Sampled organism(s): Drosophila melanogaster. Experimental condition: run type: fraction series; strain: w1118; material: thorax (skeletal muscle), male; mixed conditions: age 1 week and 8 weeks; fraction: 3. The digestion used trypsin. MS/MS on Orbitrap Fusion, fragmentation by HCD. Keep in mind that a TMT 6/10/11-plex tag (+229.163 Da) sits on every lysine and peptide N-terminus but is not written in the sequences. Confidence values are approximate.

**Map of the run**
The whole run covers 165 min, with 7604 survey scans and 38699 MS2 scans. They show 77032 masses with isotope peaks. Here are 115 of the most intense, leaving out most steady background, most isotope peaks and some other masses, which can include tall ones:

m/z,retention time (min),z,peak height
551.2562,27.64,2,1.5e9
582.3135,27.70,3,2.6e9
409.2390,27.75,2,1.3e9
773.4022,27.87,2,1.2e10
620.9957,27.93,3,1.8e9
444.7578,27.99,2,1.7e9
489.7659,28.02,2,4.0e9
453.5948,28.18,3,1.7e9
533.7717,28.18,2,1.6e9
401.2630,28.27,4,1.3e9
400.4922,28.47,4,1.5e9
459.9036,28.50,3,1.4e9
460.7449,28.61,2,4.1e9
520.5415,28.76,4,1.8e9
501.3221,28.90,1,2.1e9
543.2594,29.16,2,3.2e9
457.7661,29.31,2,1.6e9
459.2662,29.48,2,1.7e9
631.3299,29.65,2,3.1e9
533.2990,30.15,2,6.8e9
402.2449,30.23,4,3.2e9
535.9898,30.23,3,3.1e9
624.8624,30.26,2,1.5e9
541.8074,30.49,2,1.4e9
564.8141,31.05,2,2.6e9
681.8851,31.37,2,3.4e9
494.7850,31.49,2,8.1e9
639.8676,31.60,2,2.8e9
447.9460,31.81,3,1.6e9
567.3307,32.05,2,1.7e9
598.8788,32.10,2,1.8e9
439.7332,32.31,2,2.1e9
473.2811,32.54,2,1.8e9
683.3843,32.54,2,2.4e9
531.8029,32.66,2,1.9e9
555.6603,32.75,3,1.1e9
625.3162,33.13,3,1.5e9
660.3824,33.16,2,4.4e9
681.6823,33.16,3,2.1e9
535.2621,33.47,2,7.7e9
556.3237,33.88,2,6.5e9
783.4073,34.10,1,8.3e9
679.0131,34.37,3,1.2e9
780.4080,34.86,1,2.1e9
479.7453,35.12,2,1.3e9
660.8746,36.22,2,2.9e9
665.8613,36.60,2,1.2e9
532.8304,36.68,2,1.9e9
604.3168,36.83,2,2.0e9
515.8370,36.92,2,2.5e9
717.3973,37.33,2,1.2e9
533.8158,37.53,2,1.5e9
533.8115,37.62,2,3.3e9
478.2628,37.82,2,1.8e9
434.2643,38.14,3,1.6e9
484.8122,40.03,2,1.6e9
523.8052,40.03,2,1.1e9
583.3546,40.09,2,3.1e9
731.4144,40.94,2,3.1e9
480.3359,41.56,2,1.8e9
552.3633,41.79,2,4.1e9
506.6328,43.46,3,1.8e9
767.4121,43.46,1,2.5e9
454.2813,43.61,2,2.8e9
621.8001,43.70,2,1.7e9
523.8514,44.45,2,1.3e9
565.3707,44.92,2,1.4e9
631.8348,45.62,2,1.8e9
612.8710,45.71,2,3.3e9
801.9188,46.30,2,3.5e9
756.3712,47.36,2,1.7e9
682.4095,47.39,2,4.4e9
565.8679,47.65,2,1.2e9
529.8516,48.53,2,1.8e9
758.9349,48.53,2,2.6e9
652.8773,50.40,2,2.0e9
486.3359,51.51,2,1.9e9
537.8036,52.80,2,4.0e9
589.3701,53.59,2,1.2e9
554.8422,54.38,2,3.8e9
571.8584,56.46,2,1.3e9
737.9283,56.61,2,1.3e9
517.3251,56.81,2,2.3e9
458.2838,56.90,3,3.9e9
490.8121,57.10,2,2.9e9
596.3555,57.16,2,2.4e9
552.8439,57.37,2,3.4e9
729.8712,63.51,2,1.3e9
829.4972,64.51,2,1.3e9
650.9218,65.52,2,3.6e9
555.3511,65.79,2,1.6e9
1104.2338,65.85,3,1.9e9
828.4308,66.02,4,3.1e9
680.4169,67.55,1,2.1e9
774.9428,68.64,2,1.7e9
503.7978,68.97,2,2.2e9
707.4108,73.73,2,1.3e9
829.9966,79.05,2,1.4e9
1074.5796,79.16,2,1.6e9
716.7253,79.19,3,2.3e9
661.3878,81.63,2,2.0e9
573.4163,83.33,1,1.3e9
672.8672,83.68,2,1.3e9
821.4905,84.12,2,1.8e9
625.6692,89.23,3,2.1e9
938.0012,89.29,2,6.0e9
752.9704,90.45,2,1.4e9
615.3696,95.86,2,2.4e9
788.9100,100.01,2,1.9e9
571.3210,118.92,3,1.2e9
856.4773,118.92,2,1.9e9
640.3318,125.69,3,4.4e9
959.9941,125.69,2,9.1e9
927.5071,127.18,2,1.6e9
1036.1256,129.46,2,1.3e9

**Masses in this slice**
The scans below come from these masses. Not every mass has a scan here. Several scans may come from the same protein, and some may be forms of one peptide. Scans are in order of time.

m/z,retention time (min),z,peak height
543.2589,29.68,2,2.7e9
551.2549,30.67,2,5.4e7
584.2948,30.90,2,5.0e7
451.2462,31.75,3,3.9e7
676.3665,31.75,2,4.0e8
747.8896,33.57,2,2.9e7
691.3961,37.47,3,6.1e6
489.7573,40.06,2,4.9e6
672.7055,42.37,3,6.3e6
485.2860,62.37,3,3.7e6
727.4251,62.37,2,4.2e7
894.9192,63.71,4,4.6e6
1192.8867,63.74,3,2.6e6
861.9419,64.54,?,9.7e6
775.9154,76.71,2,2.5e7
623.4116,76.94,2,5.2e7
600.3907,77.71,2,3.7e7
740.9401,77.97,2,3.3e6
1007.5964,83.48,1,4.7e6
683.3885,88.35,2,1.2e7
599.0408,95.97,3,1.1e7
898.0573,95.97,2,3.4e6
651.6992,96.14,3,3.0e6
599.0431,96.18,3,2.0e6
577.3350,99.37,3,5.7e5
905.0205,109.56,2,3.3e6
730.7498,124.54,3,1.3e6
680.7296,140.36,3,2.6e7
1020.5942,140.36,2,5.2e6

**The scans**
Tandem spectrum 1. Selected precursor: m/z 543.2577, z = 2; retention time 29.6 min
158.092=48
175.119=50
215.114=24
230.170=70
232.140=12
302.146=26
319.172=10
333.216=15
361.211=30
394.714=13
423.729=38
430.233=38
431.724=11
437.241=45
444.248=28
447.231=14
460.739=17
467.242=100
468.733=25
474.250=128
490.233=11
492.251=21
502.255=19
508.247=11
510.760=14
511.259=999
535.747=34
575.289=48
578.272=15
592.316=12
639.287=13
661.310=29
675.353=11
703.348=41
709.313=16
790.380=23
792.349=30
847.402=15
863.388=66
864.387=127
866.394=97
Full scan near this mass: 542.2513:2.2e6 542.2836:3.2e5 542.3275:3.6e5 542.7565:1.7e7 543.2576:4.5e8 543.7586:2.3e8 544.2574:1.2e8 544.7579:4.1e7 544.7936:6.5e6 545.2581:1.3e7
Interpreted peaks:
158.09 → y1-NH3
175.12 → y1
215.11 → y2-NH3
230.17 → intact tag
232.14 → y2
302.15 → y3-NH3
319.17 → y3
333.22 → a1
361.21 → b1
444.25 → b2-CH4SO
447.23 → y4
490.23 → b2-H2O
508.25 → b2
511.26 → precursor-CH4SO^2+
575.29 → b3-CH4SO
578.27 → y5
639.29 → b3
661.31 → y6-CH4SO
703.35 → b4-CH4SO
790.38 → b5-CH4SO
847.40 → b6-CH4SO
Best hit: MM[Oxidation]MQSGR
ID confidence: 0.50
Other contenders: M[Oxidation]MMQSGR (confidence 0.35)

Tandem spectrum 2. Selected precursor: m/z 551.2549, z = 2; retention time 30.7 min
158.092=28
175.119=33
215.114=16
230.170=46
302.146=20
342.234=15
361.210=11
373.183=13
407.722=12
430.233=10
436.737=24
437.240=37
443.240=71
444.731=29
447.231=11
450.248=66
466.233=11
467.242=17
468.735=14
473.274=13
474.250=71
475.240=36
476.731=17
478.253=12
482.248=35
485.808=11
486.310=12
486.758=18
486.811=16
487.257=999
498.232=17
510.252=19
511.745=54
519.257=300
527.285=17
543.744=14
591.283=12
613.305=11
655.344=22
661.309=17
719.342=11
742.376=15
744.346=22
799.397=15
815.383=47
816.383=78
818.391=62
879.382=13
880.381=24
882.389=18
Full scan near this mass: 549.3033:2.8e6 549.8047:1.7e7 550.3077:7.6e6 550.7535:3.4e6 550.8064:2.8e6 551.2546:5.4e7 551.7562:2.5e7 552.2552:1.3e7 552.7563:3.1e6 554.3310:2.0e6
Interpreted peaks:
158.09 → y1-NH3
175.12 → y1
215.11 → y2-NH3
230.17 → intact tag
302.15 → y3-NH3
361.21 → b1
447.23 → y4
519.26 → precursor-CH4SO^2+
591.28 → b3-CH4SO
719.34 → b4-CH4SO
Best hit: MM[Oxidation]M[Oxidation]QSGR
ID confidence: 0.80
Other contenders: M[Oxidation]M[Oxidation]MQSGR (confidence 0.05); M[Oxidation]MM[Oxidation]QSGR (confidence 0.05)

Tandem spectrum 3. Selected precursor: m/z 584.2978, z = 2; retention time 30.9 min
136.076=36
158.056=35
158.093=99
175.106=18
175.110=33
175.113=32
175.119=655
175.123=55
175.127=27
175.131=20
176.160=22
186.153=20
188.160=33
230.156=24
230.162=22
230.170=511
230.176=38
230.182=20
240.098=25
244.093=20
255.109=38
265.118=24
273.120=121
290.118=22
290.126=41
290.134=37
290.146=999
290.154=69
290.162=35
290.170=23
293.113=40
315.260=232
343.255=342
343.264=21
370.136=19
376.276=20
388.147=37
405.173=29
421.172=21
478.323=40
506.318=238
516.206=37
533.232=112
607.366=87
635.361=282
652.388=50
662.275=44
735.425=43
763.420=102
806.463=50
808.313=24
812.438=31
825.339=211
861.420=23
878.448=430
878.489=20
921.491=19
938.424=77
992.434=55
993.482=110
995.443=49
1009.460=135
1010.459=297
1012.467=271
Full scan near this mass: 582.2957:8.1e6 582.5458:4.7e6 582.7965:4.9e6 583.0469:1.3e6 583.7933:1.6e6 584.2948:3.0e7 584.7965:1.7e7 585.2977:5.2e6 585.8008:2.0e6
Interpreted peaks:
136.08 → immonium Y
158.09 → y1-NH3
175.12 → y1
230.17 → intact tag
244.09 → int(QD)
265.12 → int(YE-CO)
273.12 → y2-NH3
290.15 → y2
293.11 → int(YE)
315.26 → a1
343.26 → b1
388.15 → y3-NH3
405.17 → y3
421.17 → int(YEQ)
478.32 → a2
506.32 → b2
516.21 → y4-NH3
533.23 → y4
607.37 → a3
635.36 → b3
662.28 → y5
735.43 → a4
763.42 → b4
808.31 → y6-NH3
825.34 → y6
861.42 → b5-NH3
878.45 → b5
993.48 → b6
Best hit: IYEQDDR
ID confidence: 0.99

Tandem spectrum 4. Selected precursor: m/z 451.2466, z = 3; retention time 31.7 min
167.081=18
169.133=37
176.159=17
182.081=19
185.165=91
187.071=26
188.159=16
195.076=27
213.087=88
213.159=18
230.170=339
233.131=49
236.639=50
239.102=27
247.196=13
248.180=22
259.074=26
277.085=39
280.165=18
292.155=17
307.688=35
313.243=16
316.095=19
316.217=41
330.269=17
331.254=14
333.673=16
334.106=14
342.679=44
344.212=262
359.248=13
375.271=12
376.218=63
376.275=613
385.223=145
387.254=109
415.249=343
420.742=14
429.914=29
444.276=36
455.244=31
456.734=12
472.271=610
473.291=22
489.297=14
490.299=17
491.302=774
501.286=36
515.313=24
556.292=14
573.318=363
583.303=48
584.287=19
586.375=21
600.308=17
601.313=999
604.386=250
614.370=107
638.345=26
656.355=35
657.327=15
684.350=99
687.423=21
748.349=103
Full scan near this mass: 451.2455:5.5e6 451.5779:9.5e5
Interpreted peaks:
187.07 → int(GE)
230.17 → intact tag
259.07 → int(EM[Oxidation]-H2O)
277.09 → int(EM[Oxidation])
316.10 → int(GEM[Oxidation]-H2O)
316.22 → a1
334.11 → int(GEM[Oxidation])
344.21 → b1
359.25 → y1-NH3
376.22 → y4^2+
376.28 → y1
387.25 → a2
415.25 → b2
429.91 → precursor-CH4SO^3+
444.28 → a3
455.24 → b3-NH3
472.27 → b3
473.29 → y2-H2O
491.30 → y2
573.32 → a4
583.30 → b4-H2O
584.29 → b4-NH3
586.38 → y3-H2O
601.31 → b4
604.39 → y3
684.35 → b5-CH4SO
687.42 → y4-CH4SO
748.35 → b5
Best hit: NAGEM[Oxidation]IDK
ID confidence: 0.99

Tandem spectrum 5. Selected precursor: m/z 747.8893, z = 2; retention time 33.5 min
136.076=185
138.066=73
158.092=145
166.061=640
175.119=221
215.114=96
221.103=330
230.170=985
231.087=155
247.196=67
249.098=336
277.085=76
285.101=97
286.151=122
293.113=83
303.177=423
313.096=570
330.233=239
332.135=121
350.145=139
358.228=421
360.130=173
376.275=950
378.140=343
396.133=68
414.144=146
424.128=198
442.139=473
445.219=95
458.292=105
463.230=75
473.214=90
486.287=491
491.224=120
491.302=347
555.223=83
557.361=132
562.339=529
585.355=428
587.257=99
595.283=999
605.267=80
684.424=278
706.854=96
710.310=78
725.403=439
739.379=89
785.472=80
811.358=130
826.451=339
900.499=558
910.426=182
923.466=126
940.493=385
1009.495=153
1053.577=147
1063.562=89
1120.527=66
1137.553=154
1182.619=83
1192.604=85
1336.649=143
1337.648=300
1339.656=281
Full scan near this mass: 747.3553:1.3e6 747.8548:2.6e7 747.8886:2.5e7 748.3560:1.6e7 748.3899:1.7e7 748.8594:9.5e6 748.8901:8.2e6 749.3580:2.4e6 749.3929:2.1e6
Interpreted peaks:
136.08 → immonium Y
158.09 → y1-NH3
175.12 → y1
215.11 → y2-NH3
230.17 → intact tag
286.15 → y3-NH3
303.18 → y3
330.23 → a1
358.23 → b1
458.29 → a2
486.29 → b2
557.36 → a3
585.36 → b3
595.28 → y5
684.42 → b4
710.31 → y6
739.38 → precursor-NH3^2+
785.47 → b5
811.36 → y7
900.50 → b6
910.43 → y8
1009.50 → y9
1063.56 → b7
1120.53 → y10-NH3
1137.55 → y10
1192.60 → b8
Best hit: QQVVTDYEAGR
ID confidence: 0.99

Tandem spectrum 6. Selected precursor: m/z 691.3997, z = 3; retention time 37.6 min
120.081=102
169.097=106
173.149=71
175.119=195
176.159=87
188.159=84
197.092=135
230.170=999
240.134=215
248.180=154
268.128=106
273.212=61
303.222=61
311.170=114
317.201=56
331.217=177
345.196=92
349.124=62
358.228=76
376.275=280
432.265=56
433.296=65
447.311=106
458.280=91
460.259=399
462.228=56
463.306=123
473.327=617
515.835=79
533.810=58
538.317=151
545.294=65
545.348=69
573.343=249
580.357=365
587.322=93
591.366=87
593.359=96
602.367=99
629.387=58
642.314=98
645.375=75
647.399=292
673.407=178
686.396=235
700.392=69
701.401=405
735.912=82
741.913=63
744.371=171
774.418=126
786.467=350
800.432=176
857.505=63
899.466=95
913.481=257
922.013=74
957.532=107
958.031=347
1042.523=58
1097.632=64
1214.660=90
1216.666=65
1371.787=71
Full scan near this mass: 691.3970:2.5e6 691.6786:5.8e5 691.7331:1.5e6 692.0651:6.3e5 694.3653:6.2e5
Interpreted peaks:
230.17 → intact tag
303.22 → a1
331.22 → b1
376.28 → y1
432.27 → a2
460.26 → b2
473.33 → y2
515.84 → y5^2+
538.32 → y10^3+
545.35 → a3
573.34 → b3
580.36 → y6^2+
602.37 → y3
673.41 → y4
686.40 → y8^2+
700.39 → b8^2+
701.40 → b4
735.91 → b9^2+
741.91 → y9-NH3^2+
800.43 → b10^2+
899.47 → int(PDEKAE)
913.48 → b6
1042.52 → b7
1371.79 → y8
Best hit: TEIQPDEKAEPK
ID confidence: 0.99

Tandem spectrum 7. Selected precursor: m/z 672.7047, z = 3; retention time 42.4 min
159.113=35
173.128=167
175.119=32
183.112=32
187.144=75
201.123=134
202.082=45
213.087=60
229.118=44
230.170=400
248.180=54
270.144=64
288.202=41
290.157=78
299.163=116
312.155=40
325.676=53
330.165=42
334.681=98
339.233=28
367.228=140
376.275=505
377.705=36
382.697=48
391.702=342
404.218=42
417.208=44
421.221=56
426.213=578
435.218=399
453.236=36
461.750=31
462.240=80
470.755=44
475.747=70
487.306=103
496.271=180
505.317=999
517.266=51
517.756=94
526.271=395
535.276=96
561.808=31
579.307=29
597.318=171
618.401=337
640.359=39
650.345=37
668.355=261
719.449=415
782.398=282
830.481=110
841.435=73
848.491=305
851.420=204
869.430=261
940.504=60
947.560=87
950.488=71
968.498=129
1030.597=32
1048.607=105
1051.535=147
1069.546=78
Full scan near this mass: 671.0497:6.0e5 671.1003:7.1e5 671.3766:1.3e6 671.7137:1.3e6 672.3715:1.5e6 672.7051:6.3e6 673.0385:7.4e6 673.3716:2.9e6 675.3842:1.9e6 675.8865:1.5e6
Interpreted peaks:
173.13 → int(VT-CO)
183.11 → int(VT-H2O)
201.12 → int(VT)
202.08 → int(NS)
229.12 → int(VE)
230.17 → intact tag
290.16 → b3-H2O^2+
299.16 → b3^2+
312.16 → int(TVE-H2O)
325.68 → b4-H2O^2+
330.17 → int(TVE)
334.68 → b4^2+
339.23 → a1
367.23 → b1
376.28 → y1
382.70 → b5-H2O^2+
391.70 → b5^2+
426.21 → b6-H2O^2+
435.22 → b6^2+
475.75 → b7-H2O^2+
487.31 → y2-H2O
496.27 → b2
505.32 → y2
526.27 → b8-H2O^2+
535.28 → b8^2+
579.31 → b3-H2O
597.32 → b3
618.40 → y3
640.36 → a4
650.35 → b4-H2O
668.36 → b4
719.45 → y4
782.40 → b5
830.48 → y5-H2O
841.44 → a6
848.49 → y5
851.42 → b6-H2O
869.43 → b6
940.50 → a7
947.56 → y6
950.49 → b7-H2O
968.50 → b7
1030.60 → y7-H2O
1048.61 → y7
1051.54 → b8-H2O
1069.55 → b8
Best hit: HETANSVTVETIEK
ID confidence: 0.99

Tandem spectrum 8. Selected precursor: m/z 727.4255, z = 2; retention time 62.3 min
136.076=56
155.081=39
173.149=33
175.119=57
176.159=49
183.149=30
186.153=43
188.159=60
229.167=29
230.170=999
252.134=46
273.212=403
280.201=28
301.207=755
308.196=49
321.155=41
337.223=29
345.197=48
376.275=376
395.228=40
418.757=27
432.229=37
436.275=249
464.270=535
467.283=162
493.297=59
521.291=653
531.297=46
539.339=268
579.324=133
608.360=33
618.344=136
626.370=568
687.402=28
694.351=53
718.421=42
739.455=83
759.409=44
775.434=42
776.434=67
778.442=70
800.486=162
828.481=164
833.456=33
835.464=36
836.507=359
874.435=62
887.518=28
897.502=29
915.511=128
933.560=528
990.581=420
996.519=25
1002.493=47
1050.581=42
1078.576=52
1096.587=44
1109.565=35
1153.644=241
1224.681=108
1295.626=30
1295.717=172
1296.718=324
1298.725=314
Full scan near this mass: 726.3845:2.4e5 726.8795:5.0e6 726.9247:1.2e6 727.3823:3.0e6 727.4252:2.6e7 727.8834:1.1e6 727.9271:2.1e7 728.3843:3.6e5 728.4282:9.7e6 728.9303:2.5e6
Interpreted peaks:
136.08 → immonium Y
155.08 → int(GP)
230.17 → intact tag
252.13 → int(GPP)
273.21 → a1
301.21 → b1
308.20 → int(PPI)
376.28 → y1
395.23 → int(PPIS)
418.76 → y5^2+
436.28 → a2
464.27 → b2
467.28 → y6^2+
493.30 → a3
521.29 → b3
539.34 → y2
608.36 → y3-H2O
618.34 → b4
626.37 → y3
718.42 → precursor-H2O^2+
739.46 → y4
800.49 → a6
828.48 → b6
836.51 → y5
887.52 → a7
897.50 → b7-H2O
915.51 → b7
933.56 → y6
990.58 → y7
1050.58 → a8
1078.58 → b8
1153.64 → y8
Best hit: AYGPPISYK
ID confidence: 0.99
Probable co-eluting peptide: DSVLDDAGLYR/2 at m/z 726.88, with y1 175.12, b2 432.23, b3 531.30, y5 579.32, y6 694.35, b5 759.41, b6 874.44, b8 1002.49

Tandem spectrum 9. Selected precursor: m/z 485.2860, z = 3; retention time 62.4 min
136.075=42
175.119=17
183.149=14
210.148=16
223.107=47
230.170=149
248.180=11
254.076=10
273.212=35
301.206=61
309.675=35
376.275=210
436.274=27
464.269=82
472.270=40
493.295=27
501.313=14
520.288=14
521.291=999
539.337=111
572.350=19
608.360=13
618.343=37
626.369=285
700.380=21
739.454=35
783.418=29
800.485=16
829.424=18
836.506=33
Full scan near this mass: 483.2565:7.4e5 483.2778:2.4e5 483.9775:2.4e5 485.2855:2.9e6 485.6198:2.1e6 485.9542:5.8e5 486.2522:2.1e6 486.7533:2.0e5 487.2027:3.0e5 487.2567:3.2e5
The same neutral mass as scan 8, in a different charge state and at about the same time. The peaks in common include that scan's b2, b3, b4, y1, y2, y3, y4 and y5.
Interpreted peaks:
136.08 → immonium Y
230.17 → intact tag
273.21 → a1
301.21 → b1
376.28 → y1
436.27 → a2
464.27 → b2
493.30 → a3
521.29 → b3
539.34 → y2
608.36 → y3-H2O
618.34 → b4
626.37 → y3
739.45 → y4
836.51 → y5
Best hit: AYGPPISYK
ID confidence: 0.99

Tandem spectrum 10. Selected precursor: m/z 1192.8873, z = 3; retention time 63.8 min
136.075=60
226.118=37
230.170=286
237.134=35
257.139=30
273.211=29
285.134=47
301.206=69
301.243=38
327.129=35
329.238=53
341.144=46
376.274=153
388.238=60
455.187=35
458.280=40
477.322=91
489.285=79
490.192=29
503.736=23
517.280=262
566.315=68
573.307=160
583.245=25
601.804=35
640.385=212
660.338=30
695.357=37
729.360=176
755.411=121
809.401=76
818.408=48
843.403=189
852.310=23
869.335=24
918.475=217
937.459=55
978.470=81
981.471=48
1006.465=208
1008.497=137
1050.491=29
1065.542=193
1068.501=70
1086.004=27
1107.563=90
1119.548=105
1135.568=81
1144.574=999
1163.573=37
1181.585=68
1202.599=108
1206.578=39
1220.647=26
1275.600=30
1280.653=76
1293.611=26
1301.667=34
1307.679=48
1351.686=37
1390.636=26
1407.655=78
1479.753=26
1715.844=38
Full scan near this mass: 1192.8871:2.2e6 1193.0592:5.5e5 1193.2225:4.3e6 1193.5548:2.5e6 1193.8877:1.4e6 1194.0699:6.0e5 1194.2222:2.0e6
Interpreted peaks:
136.08 → immonium Y
226.12 → int(PQ)
230.17 → intact tag
237.13 → int(VH)
257.14 → int(HF-CO)
273.21 → a1
285.13 → int(HF)
301.21 → b1
327.13 → int(PDN)
341.14 → int(PQD)
376.27 → y1
388.24 → b2
455.19 → int(NPQD)
477.32 → y2
489.29 → a3
490.19 → int(PDNY)
517.28 → b3
583.25 → int(PQDNQ)
601.80 → y7^2+
640.39 → y3
729.36 → b5
755.41 → y4
843.40 → b6
918.48 → y5
978.47 → a7
1006.47 → b7
1065.54 → y6
1119.55 → b8
1202.60 → y7
1206.58 → b9
1275.60 → b10-H2O
1293.61 → b10
1301.67 → y8
1390.64 → b11-NH3
1407.66 → b11
Best hit: ASEPDNYISSNPQDNQNGDVHFYDYTK
ID confidence: 0.99

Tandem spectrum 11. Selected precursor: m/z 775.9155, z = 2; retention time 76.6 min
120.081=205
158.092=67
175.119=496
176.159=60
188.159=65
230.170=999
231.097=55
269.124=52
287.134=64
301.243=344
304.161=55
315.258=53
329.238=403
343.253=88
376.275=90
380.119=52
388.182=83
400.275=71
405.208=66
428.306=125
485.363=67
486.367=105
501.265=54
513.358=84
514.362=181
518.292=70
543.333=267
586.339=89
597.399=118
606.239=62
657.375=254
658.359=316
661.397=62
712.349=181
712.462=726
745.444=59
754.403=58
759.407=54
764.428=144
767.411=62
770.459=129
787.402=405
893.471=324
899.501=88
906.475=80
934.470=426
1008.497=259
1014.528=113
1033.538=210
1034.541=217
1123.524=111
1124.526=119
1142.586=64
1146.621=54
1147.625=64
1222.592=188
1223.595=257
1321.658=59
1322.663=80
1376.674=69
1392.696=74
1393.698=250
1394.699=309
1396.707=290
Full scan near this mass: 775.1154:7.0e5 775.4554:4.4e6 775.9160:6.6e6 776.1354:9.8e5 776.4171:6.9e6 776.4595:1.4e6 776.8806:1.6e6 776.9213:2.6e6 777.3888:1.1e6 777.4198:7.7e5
Interpreted peaks:
120.08 → immonium F
158.09 → y1-NH3
175.12 → y1
230.17 → intact tag
231.10 → int(TE)
287.13 → y2-NH3
301.24 → a1
304.16 → y2
329.24 → b1
388.18 → y3-NH3
405.21 → y3
428.31 → b2
501.27 → y4-NH3
518.29 → y4
543.33 → b3
658.36 → b4
759.41 → a5
764.43 → y6
787.40 → b5
893.47 → y7
906.48 → a6
934.47 → b6
1008.50 → y8
1033.54 → b7
1034.54 → b7 M+1
1123.52 → y9
1124.53 → y9 M+1
1146.62 → b8
1147.63 → b8 M+1
1222.59 → y10
1223.60 → y10 M+1
Best hit: VVDDEFVLTER
ID confidence: 0.99

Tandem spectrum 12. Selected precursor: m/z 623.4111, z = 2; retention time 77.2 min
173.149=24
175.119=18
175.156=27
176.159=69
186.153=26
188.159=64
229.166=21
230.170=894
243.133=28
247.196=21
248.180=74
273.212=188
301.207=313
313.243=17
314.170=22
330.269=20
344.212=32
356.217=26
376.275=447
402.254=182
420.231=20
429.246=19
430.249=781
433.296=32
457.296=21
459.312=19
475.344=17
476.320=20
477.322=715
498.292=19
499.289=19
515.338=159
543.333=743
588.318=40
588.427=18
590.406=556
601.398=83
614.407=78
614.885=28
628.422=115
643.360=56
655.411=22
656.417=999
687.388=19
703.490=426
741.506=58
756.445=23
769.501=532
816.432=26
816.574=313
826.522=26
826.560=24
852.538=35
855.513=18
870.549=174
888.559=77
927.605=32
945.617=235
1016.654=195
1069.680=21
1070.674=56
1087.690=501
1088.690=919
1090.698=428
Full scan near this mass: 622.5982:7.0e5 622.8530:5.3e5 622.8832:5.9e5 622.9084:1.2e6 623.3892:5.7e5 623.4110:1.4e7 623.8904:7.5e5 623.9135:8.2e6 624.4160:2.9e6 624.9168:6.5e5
Interpreted peaks:
230.17 → intact tag
243.13 → int(EL)
273.21 → a1
301.21 → b1
356.22 → int(ELL)
376.28 → y1
402.25 → a2
430.25 → b2
459.31 → y2-H2O
477.32 → y2
515.34 → a3
543.33 → b3
590.41 → y3
614.41 → precursor-H2O^2+
628.42 → a4
656.42 → b4
703.49 → y4
741.51 → a5
769.50 → b5
816.57 → y5
852.54 → b6-H2O
870.55 → b6
927.61 → y6-H2O
945.62 → y6
Best hit: AELLITK
ID confidence: 0.99

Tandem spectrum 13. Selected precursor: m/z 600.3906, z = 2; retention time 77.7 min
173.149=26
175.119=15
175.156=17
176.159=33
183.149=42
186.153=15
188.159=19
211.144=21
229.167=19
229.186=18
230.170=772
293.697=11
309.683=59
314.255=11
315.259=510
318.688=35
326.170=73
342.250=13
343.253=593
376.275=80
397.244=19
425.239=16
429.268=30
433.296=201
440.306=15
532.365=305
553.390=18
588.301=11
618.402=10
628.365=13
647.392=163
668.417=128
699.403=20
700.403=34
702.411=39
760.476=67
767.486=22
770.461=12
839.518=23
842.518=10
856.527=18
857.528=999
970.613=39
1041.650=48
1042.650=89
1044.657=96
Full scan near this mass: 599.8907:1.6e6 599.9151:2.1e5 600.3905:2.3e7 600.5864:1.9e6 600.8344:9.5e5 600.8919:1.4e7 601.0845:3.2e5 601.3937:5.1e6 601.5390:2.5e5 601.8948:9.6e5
Interpreted peaks:
183.15 → int(PL-CO)
211.14 → int(PL)
230.17 → intact tag
315.26 → a1
326.17 → int(PLD)
343.25 → b1
376.28 → y1
425.24 → int(PLDV)
429.27 → y6^2+
433.30 → y2
440.31 → b2
532.37 → y3
553.39 → b3
647.39 → y4
668.42 → b4
760.48 → y5
767.49 → b5
839.52 → y6-H2O
857.53 → y6
Best hit: IPLDVGK
ID confidence: 0.99

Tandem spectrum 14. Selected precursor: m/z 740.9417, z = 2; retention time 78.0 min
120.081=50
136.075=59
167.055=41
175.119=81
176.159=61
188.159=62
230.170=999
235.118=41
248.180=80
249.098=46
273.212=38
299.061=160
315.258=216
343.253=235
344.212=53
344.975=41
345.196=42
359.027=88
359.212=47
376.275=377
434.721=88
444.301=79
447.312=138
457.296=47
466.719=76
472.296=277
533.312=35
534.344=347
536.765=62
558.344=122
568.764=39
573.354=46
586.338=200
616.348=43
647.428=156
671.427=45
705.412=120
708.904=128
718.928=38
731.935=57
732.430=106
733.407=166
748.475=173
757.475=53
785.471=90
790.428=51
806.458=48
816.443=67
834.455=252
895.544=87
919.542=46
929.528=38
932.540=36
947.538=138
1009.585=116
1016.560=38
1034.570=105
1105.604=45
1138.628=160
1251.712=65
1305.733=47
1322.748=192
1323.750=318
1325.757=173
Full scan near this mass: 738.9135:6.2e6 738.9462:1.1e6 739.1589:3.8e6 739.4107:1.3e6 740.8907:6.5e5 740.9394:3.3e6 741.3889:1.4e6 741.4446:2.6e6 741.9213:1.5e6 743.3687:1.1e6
Interpreted peaks:
120.08 → immonium F
230.17 → intact tag
315.26 → a1
343.25 → b1
376.28 → y1
444.30 → a2
447.31 → y2
472.30 → b2
534.34 → y3
558.34 → a3
586.34 → b3
647.43 → y4
705.41 → a4
731.94 → precursor-H2O^2+
732.43 → precursor-NH3^2+
733.41 → b4
748.48 → y5
806.46 → a5
816.44 → b5-H2O
834.46 → b5
895.54 → y6
919.54 → a6
929.53 → b6-H2O
947.54 → b6
1009.59 → y7
1016.56 → b7-H2O
1034.57 → b7
1105.60 → b8
1138.63 → y8
Best hit: IENFTISAK
ID confidence: 0.99

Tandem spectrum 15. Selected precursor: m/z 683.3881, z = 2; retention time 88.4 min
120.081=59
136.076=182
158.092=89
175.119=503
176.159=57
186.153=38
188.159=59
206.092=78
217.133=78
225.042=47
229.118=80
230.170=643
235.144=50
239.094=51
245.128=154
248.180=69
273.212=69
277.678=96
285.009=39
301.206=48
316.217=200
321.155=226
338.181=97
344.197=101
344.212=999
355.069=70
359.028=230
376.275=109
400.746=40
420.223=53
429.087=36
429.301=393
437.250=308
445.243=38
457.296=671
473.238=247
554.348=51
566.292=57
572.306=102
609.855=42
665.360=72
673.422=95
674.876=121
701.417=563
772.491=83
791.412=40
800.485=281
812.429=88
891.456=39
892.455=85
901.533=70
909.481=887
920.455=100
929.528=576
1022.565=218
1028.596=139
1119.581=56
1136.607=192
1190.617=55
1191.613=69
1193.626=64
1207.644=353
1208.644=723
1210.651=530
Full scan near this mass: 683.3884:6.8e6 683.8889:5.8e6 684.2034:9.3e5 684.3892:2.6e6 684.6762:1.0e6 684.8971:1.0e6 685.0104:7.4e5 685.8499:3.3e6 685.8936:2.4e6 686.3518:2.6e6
Interpreted peaks:
120.08 → immonium F
136.08 → immonium Y
158.09 → y1-NH3
175.12 → y1
217.13 → int(PF-CO)
229.12 → int(VE)
230.17 → intact tag
245.13 → int(PF)
316.22 → a1
321.16 → y2-NH3
338.18 → y2
344.20 → int(PFV)
344.21 → b1
420.22 → y3-NH3
429.30 → a2
437.25 → y3
457.30 → b2
473.24 → int(PFVE)
554.35 → b3
566.29 → y4
572.31 → int(PFVEV)
665.36 → y5
673.42 → a4
674.88 → precursor-NH3^2+
701.42 → b4
772.49 → a5
800.49 → b5
812.43 → y6
892.46 → y7-NH3
901.53 → a6
909.48 → y7
929.53 → b6
1022.57 → y8
1028.60 → b7
Best hit: NLPFVEVYR
ID confidence: 0.99

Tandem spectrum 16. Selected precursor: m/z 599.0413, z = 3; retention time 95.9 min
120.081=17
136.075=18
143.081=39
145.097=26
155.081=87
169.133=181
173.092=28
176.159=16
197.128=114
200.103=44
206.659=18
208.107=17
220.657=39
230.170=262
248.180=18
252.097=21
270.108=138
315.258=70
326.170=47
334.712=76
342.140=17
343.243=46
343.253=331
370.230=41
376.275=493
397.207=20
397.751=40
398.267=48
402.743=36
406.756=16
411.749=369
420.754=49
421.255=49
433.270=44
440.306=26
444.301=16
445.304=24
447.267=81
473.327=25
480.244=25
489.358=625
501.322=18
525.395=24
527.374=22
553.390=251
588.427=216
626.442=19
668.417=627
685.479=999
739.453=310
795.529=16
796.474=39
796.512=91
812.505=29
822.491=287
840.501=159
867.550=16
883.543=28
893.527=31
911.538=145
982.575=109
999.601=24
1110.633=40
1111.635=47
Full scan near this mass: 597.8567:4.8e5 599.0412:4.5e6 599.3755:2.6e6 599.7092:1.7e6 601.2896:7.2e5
Interpreted peaks:
143.08 → int(AA)
145.10 → int(AT-CO)
155.08 → int(AT-H2O)
169.13 → int(PV-CO)
173.09 → int(AT)
197.13 → int(PV)
200.10 → int(AQ)
230.17 → intact tag
315.26 → a1
326.17 → int(PLD)
343.24 → y4^2+
343.25 → b1
376.28 → y1
397.21 → int(PLDA)
440.31 → b2
489.36 → y2
525.40 → a3
553.39 → b3
588.43 → y3
668.42 → b4
685.48 → y4
739.45 → b5
796.51 → y5-NH3
812.51 → a6
822.49 → b6-H2O
840.50 → b6
867.55 → y6-NH3
883.54 → a7
893.53 → b7-H2O
911.54 → b7
982.58 → b8
1110.63 → b9
1111.64 → b9 M+1
Best hit: LPLDATAAQPVIK
ID confidence: 0.99

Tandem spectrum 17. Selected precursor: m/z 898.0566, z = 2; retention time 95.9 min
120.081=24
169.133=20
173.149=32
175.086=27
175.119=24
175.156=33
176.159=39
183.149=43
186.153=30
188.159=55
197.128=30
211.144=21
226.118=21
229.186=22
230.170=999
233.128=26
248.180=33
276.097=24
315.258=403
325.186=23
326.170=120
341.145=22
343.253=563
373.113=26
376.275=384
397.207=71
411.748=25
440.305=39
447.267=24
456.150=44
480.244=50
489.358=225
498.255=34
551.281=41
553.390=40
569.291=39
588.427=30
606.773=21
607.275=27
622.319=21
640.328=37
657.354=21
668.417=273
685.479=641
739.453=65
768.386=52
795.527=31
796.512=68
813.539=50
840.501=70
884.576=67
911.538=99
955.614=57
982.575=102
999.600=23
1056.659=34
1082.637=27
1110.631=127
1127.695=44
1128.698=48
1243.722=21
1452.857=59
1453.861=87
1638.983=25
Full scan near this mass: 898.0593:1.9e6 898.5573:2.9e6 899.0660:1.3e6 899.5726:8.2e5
Same neutral mass as scan 16, at another charge and at about the same time. Shared peaks include scan 16's b6, b7, b8, b9, y1, y2, y3 and y4.
Interpreted peaks:
169.13 → int(PV-CO)
183.15 → int(PL-CO)
197.13 → int(PV)
211.14 → int(PL)
226.12 → int(QP)
230.17 → intact tag
315.26 → a1
325.19 → int(QPV)
326.17 → int(PLD)
343.25 → b1
376.28 → y1
397.21 → int(PLDA)
440.31 → b2
489.36 → y2
498.26 → int(PLDAT)
553.39 → b3
569.29 → int(PLDATA)
588.43 → y3
668.42 → b4
685.48 → y4
739.45 → b5
796.51 → y5-NH3
813.54 → y5
840.50 → b6
884.58 → y6
911.54 → b7
955.61 → y7
982.58 → b8
1056.66 → y8
1082.64 → a9
1110.63 → b9
1127.70 → y9
1128.70 → y9 M+1
1452.86 → y12
1453.86 → y12 M+1
Best hit: LPLDATAAQPVIK
ID confidence: 0.99

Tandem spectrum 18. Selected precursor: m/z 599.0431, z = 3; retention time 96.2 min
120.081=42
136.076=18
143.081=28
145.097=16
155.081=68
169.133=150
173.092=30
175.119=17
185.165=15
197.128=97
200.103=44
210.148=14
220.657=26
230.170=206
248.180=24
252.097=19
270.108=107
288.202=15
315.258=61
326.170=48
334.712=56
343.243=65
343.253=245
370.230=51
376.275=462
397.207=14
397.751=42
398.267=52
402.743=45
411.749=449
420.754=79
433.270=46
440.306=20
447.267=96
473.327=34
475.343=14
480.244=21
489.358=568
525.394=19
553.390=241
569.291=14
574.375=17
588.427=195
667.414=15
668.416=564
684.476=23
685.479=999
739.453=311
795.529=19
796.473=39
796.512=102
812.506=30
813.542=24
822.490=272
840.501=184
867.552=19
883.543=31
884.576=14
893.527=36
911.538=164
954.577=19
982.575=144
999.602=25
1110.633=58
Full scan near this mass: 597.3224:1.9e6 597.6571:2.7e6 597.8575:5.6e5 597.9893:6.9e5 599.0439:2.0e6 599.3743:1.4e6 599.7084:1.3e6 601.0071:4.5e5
Same precursor as scan 16 and at about the same time. The peaks in common include scan 16's b7, b8, b9, y1, y2, y3, y4 and y4^2+.
Interpreted peaks:
143.08 → int(AA)
145.10 → int(AT-CO)
155.08 → int(AT-H2O)
169.13 → int(PV-CO)
173.09 → int(AT)
197.13 → int(PV)
200.10 → int(AQ)
230.17 → intact tag
315.26 → a1
326.17 → int(PLD)
343.24 → y4^2+
343.25 → b1
376.28 → y1
397.21 → int(PLDA)
440.31 → b2
489.36 → y2
525.39 → a3
553.39 → b3
569.29 → int(PLDATA)
588.43 → y3
668.42 → b4
685.48 → y4
739.45 → b5
796.51 → y5-NH3
812.51 → a6
813.54 → y5
822.49 → b6-H2O
840.50 → b6
867.55 → y6-NH3
883.54 → a7
884.58 → y6
893.53 → b7-H2O
911.54 → b7
954.58 → a8
982.58 → b8
1110.63 → b9
Best hit: LPLDATAAQPVIK
ID confidence: 0.99

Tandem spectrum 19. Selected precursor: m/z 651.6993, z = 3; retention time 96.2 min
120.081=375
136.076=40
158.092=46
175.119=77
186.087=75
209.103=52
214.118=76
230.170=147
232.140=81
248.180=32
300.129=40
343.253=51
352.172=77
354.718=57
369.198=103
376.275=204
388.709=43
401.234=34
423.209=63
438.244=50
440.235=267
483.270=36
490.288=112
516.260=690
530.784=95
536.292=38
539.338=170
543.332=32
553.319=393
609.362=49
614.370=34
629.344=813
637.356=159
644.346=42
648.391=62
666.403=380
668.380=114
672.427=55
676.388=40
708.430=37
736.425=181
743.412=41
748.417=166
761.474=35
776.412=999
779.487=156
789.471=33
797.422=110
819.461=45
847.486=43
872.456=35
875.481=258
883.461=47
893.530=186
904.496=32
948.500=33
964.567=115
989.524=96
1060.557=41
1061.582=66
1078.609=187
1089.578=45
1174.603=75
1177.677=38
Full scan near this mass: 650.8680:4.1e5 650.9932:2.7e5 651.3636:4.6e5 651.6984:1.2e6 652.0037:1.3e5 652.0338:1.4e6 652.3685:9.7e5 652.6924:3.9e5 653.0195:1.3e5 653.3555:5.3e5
Interpreted peaks:
120.08 → immonium F
158.09 → y1-NH3
175.12 → y1
186.09 → int(NA)
209.10 → int(AH)
214.12 → int(VN)
230.17 → intact tag
232.14 → y2
300.13 → int(NAN)
352.17 → y3-NH3
369.20 → y3
401.23 → b2
423.21 → y4-NH3
440.24 → y4
516.26 → b3
536.29 → y5-NH3
553.32 → y5
629.34 → b4
666.40 → y6
748.42 → a5
776.41 → b5
779.49 → y7
847.49 → a6
875.48 → b6
893.53 → y8
964.57 → y9
989.52 → b7
1060.56 → b8
1061.58 → y10-NH3
1078.61 → y10
1174.60 → b9
1177.68 → y11
Best hit: GNDLFVNANLLIAHGR
ID confidence: 0.99

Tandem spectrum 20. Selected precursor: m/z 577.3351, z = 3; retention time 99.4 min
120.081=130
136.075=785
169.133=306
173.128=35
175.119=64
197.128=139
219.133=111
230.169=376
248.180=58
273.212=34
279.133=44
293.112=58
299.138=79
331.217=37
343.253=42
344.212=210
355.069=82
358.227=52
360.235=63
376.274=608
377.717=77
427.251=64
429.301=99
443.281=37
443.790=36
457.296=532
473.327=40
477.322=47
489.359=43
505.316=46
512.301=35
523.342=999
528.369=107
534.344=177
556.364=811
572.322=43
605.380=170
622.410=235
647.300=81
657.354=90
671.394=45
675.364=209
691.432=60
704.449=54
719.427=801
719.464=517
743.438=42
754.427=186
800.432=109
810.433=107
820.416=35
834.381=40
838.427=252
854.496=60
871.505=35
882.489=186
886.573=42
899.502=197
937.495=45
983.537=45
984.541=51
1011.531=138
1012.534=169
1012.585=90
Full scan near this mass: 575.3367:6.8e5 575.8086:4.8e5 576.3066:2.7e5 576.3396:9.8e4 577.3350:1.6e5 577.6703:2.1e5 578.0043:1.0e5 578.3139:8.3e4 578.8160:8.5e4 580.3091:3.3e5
Interpreted peaks:
120.08 → immonium F
136.08 → immonium Y
169.13 → int(PV-CO)
197.13 → int(PV)
230.17 → intact tag
293.11 → int(YE)
344.21 → b1
360.24 → y4^2+
376.27 → y1
429.30 → a2
457.30 → b2
523.34 → y2
528.37 → a3
556.36 → b3
605.38 → y3-NH3
622.41 → y3
691.43 → a4
719.43 → b4
719.46 → y4
854.50 → a5
882.49 → b5
983.54 → a6
984.54 → a6 M+1
1011.53 → b6
1012.53 → b6 M+1
Best hit: NLVYYEPVFK
ID confidence: 0.99

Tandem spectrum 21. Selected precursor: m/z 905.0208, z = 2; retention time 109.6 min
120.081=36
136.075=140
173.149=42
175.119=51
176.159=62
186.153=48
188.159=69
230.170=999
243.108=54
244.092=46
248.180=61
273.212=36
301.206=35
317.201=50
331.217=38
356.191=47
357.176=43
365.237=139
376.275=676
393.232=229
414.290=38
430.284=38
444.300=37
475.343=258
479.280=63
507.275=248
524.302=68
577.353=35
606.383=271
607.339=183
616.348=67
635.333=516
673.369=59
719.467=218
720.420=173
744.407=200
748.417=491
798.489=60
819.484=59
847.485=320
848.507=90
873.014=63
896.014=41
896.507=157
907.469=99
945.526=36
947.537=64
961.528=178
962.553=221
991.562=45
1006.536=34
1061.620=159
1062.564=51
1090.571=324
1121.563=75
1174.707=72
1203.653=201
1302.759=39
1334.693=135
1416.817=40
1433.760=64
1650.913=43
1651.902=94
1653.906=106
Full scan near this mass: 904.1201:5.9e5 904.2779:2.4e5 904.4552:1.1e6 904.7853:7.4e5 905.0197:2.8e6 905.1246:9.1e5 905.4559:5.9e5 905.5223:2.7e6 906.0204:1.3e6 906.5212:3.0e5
Interpreted peaks:
136.08 → immonium Y
230.17 → intact tag
243.11 → int(NQ)
244.09 → int(NE)
356.19 → int(NQL)
357.18 → int(NEL)
365.24 → a1
376.28 → y1
393.23 → b1
475.34 → y2
479.28 → a2
507.28 → b2
606.38 → y3
607.34 → a3
635.33 → b3
719.47 → y4
720.42 → a4
748.42 → b4
847.49 → b5
848.51 → y5
896.01 → precursor-H2O^2+
896.51 → precursor-NH3^2+
945.53 → y6-NH3
961.53 → b6
962.55 → y6
1061.62 → y7
1090.57 → b7
1174.71 → y8
1203.65 → b8
1302.76 → y9
1334.69 → b9
1416.82 → y10
1433.76 → b10
Best hit: YNQLVNELMVK
ID confidence: 0.99

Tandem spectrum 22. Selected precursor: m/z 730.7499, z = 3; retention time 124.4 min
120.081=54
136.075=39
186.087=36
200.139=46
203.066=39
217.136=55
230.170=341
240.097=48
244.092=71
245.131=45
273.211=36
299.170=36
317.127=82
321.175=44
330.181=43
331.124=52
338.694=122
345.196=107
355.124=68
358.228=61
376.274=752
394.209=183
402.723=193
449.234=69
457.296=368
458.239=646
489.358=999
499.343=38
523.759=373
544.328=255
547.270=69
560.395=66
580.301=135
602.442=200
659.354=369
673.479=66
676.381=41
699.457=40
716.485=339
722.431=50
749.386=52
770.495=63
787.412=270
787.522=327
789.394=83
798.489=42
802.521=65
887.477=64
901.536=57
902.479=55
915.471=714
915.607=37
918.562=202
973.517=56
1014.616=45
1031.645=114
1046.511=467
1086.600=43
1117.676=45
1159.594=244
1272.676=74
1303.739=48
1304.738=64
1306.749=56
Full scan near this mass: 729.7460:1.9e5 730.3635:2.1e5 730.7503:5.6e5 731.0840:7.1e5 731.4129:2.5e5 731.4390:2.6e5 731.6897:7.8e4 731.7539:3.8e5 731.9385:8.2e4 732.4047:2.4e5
Interpreted peaks:
186.09 → int(AN)
203.07 → int(SD)
217.14 → int(ML-CO)
230.17 → intact tag
244.09 → int(DQ)
245.13 → int(ML)
273.21 → a1
299.17 → int(ANI)
317.13 → int(MAN)
331.12 → int(SDQ)
358.23 → b2
376.27 → y1
457.30 → b3
489.36 → y2
544.33 → b4
602.44 → y3
659.35 → b5
699.46 → y4-NH3
716.49 → y4
770.50 → y5-NH3
787.41 → b6
787.52 → y5
887.48 → a7
901.54 → y6-NH3
915.47 → b7
918.56 → y6
1014.62 → y7-NH3
1031.65 → y7
1046.51 → b8
1159.59 → b9
1272.68 → b10
Best hit: AGVSDQQMLLMANIIK
ID confidence: 0.99

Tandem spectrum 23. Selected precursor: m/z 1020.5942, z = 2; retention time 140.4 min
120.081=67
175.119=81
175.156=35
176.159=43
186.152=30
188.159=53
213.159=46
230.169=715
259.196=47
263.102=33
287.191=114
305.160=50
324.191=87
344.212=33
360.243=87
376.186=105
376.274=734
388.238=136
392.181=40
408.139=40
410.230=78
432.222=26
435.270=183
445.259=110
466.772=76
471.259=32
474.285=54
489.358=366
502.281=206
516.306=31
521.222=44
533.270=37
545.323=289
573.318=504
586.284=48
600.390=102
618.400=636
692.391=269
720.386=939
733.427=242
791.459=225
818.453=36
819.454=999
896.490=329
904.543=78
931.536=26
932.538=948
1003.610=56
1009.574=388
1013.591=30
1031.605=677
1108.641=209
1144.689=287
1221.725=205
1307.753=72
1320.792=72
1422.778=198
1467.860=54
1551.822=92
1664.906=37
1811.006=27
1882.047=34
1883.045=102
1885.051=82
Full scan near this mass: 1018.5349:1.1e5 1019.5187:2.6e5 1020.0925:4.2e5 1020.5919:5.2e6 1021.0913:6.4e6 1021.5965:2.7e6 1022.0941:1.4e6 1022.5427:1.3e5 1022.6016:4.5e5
Interpreted peaks:
120.08 → immonium F
213.16 → int(VL)
230.17 → intact tag
259.20 → a1
287.19 → b1
360.24 → a2
376.27 → y1
388.24 → b2
392.18 → int(LYD)
408.14 → int(YDE)
445.26 → b3
474.29 → a4
489.36 → y2
502.28 → b4
521.22 → int(LYDE)
545.32 → a5
573.32 → b5
600.39 → y3-H2O
618.40 → y3
692.39 → a6
720.39 → b6
733.43 → y4
791.46 → a7
819.45 → b7
896.49 → y5
904.54 → a8
932.54 → b8
1003.61 → a9
1009.57 → y6
1013.59 → b9-H2O
1031.61 → b9
1108.64 → y7
1144.69 → b10
1221.73 → y8
1307.75 → b11
1320.79 → y9
1422.78 → b12
1467.86 → y10
1551.82 → b13
1664.91 → b14
Best hit: GTGGAFVLVLYDEIK
ID confidence: 0.99

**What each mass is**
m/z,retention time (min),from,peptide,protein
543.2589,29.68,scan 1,MM[Oxidation]MQSGR (site uncertain),sesB
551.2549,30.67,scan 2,MM[Oxidation]M[Oxidation]QSGR (site uncertain),sesB
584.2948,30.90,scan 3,IYEQDDR,Moe (or a close relative)
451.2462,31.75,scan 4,NAGEM[Oxidation]IDK,ATPsyngamma
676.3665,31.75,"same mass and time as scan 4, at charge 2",NAGEM[Oxidation]IDK,ATPsyngamma
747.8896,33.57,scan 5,QQVVTDYEAGR,mbf1
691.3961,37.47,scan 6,TEIQPDEKAEPK,ATPsyngamma
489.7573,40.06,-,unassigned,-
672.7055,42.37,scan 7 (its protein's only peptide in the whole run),HETANSVTVETIEK,GH04232p (Q9VPZ5) (rests on one peptide)
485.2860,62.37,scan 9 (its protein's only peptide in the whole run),AYGPPISYK,nrm (rests on one peptide)
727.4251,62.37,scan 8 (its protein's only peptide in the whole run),AYGPPISYK,nrm (rests on one peptide)
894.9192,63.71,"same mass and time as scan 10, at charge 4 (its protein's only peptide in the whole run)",ASEPDNYISSNPQDNQNGDVHFYDYTK,beta-Man (rests on one peptide)
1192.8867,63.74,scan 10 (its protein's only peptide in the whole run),ASEPDNYISSNPQDNQNGDVHFYDYTK,beta-Man (rests on one peptide)
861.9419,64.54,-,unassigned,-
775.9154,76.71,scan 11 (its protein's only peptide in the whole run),VVDDEFVLTER,sqa (rests on one peptide)
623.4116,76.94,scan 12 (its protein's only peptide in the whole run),AELLITK,REG (rests on one peptide)
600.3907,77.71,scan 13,IPLDVGK,mbf1
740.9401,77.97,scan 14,IENFTISAK,ATP-binding cassette sub-family F member 1 (Q9VYW4)
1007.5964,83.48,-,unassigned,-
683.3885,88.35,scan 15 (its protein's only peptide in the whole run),NLPFVEVYR,Cerk (rests on one peptide)
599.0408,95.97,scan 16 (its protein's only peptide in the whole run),LPLDATAAQPVIK,PSMG1 (rests on one peptide)
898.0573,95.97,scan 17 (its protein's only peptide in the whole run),LPLDATAAQPVIK,PSMG1 (rests on one peptide)
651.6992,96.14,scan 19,GNDLFVNANLLIAHGR,ATP-binding cassette sub-family F member 1 (Q9VYW4)
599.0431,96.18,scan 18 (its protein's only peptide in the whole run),LPLDATAAQPVIK,PSMG1 (rests on one peptide)
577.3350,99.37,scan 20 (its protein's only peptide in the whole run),NLVYYEPVFK,SLC46 (rests on one peptide)
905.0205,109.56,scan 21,YNQLVNELMVK,poe
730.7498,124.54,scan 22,AGVSDQQMLLMANIIK,poe
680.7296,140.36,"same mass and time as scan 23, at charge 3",GTGGAFVLVLYDEIK,sesB
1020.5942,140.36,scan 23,GTGGAFVLVLYDEIK,sesB

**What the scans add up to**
- Scans 1, 2 and 23: 2 peptides of ADP,ATP carrier protein (sesB, Q26365). These scans cover residues 252-258 and 295-309 of its 312 residues.
- Scans 4 and 6: 2 peptides of ATP synthase subunit gamma, mitochondrial (ATPsyngamma, O01666). These scans cover residues 81-92 and 262-269 of its 297 residues.
- Scans 5 and 13: 2 peptides of Multiprotein bridging factor 1, isoform E (mbf1, M9PFR6). These scans cover residues 71-77 and 101-111 of its 188 residues.
- Scans 14 and 19: 2 peptides of ATP-binding cassette sub-family F member 1 (Dmel\CG1703, Q9VYW4). These scans cover residues 354-378 of its 901 residues.
- Scans 21 and 22: 2 peptides of Protein purity of essence (poe, Q9VLT5). These scans cover residues 649-664 and 1192-1202 of its 5322 residues.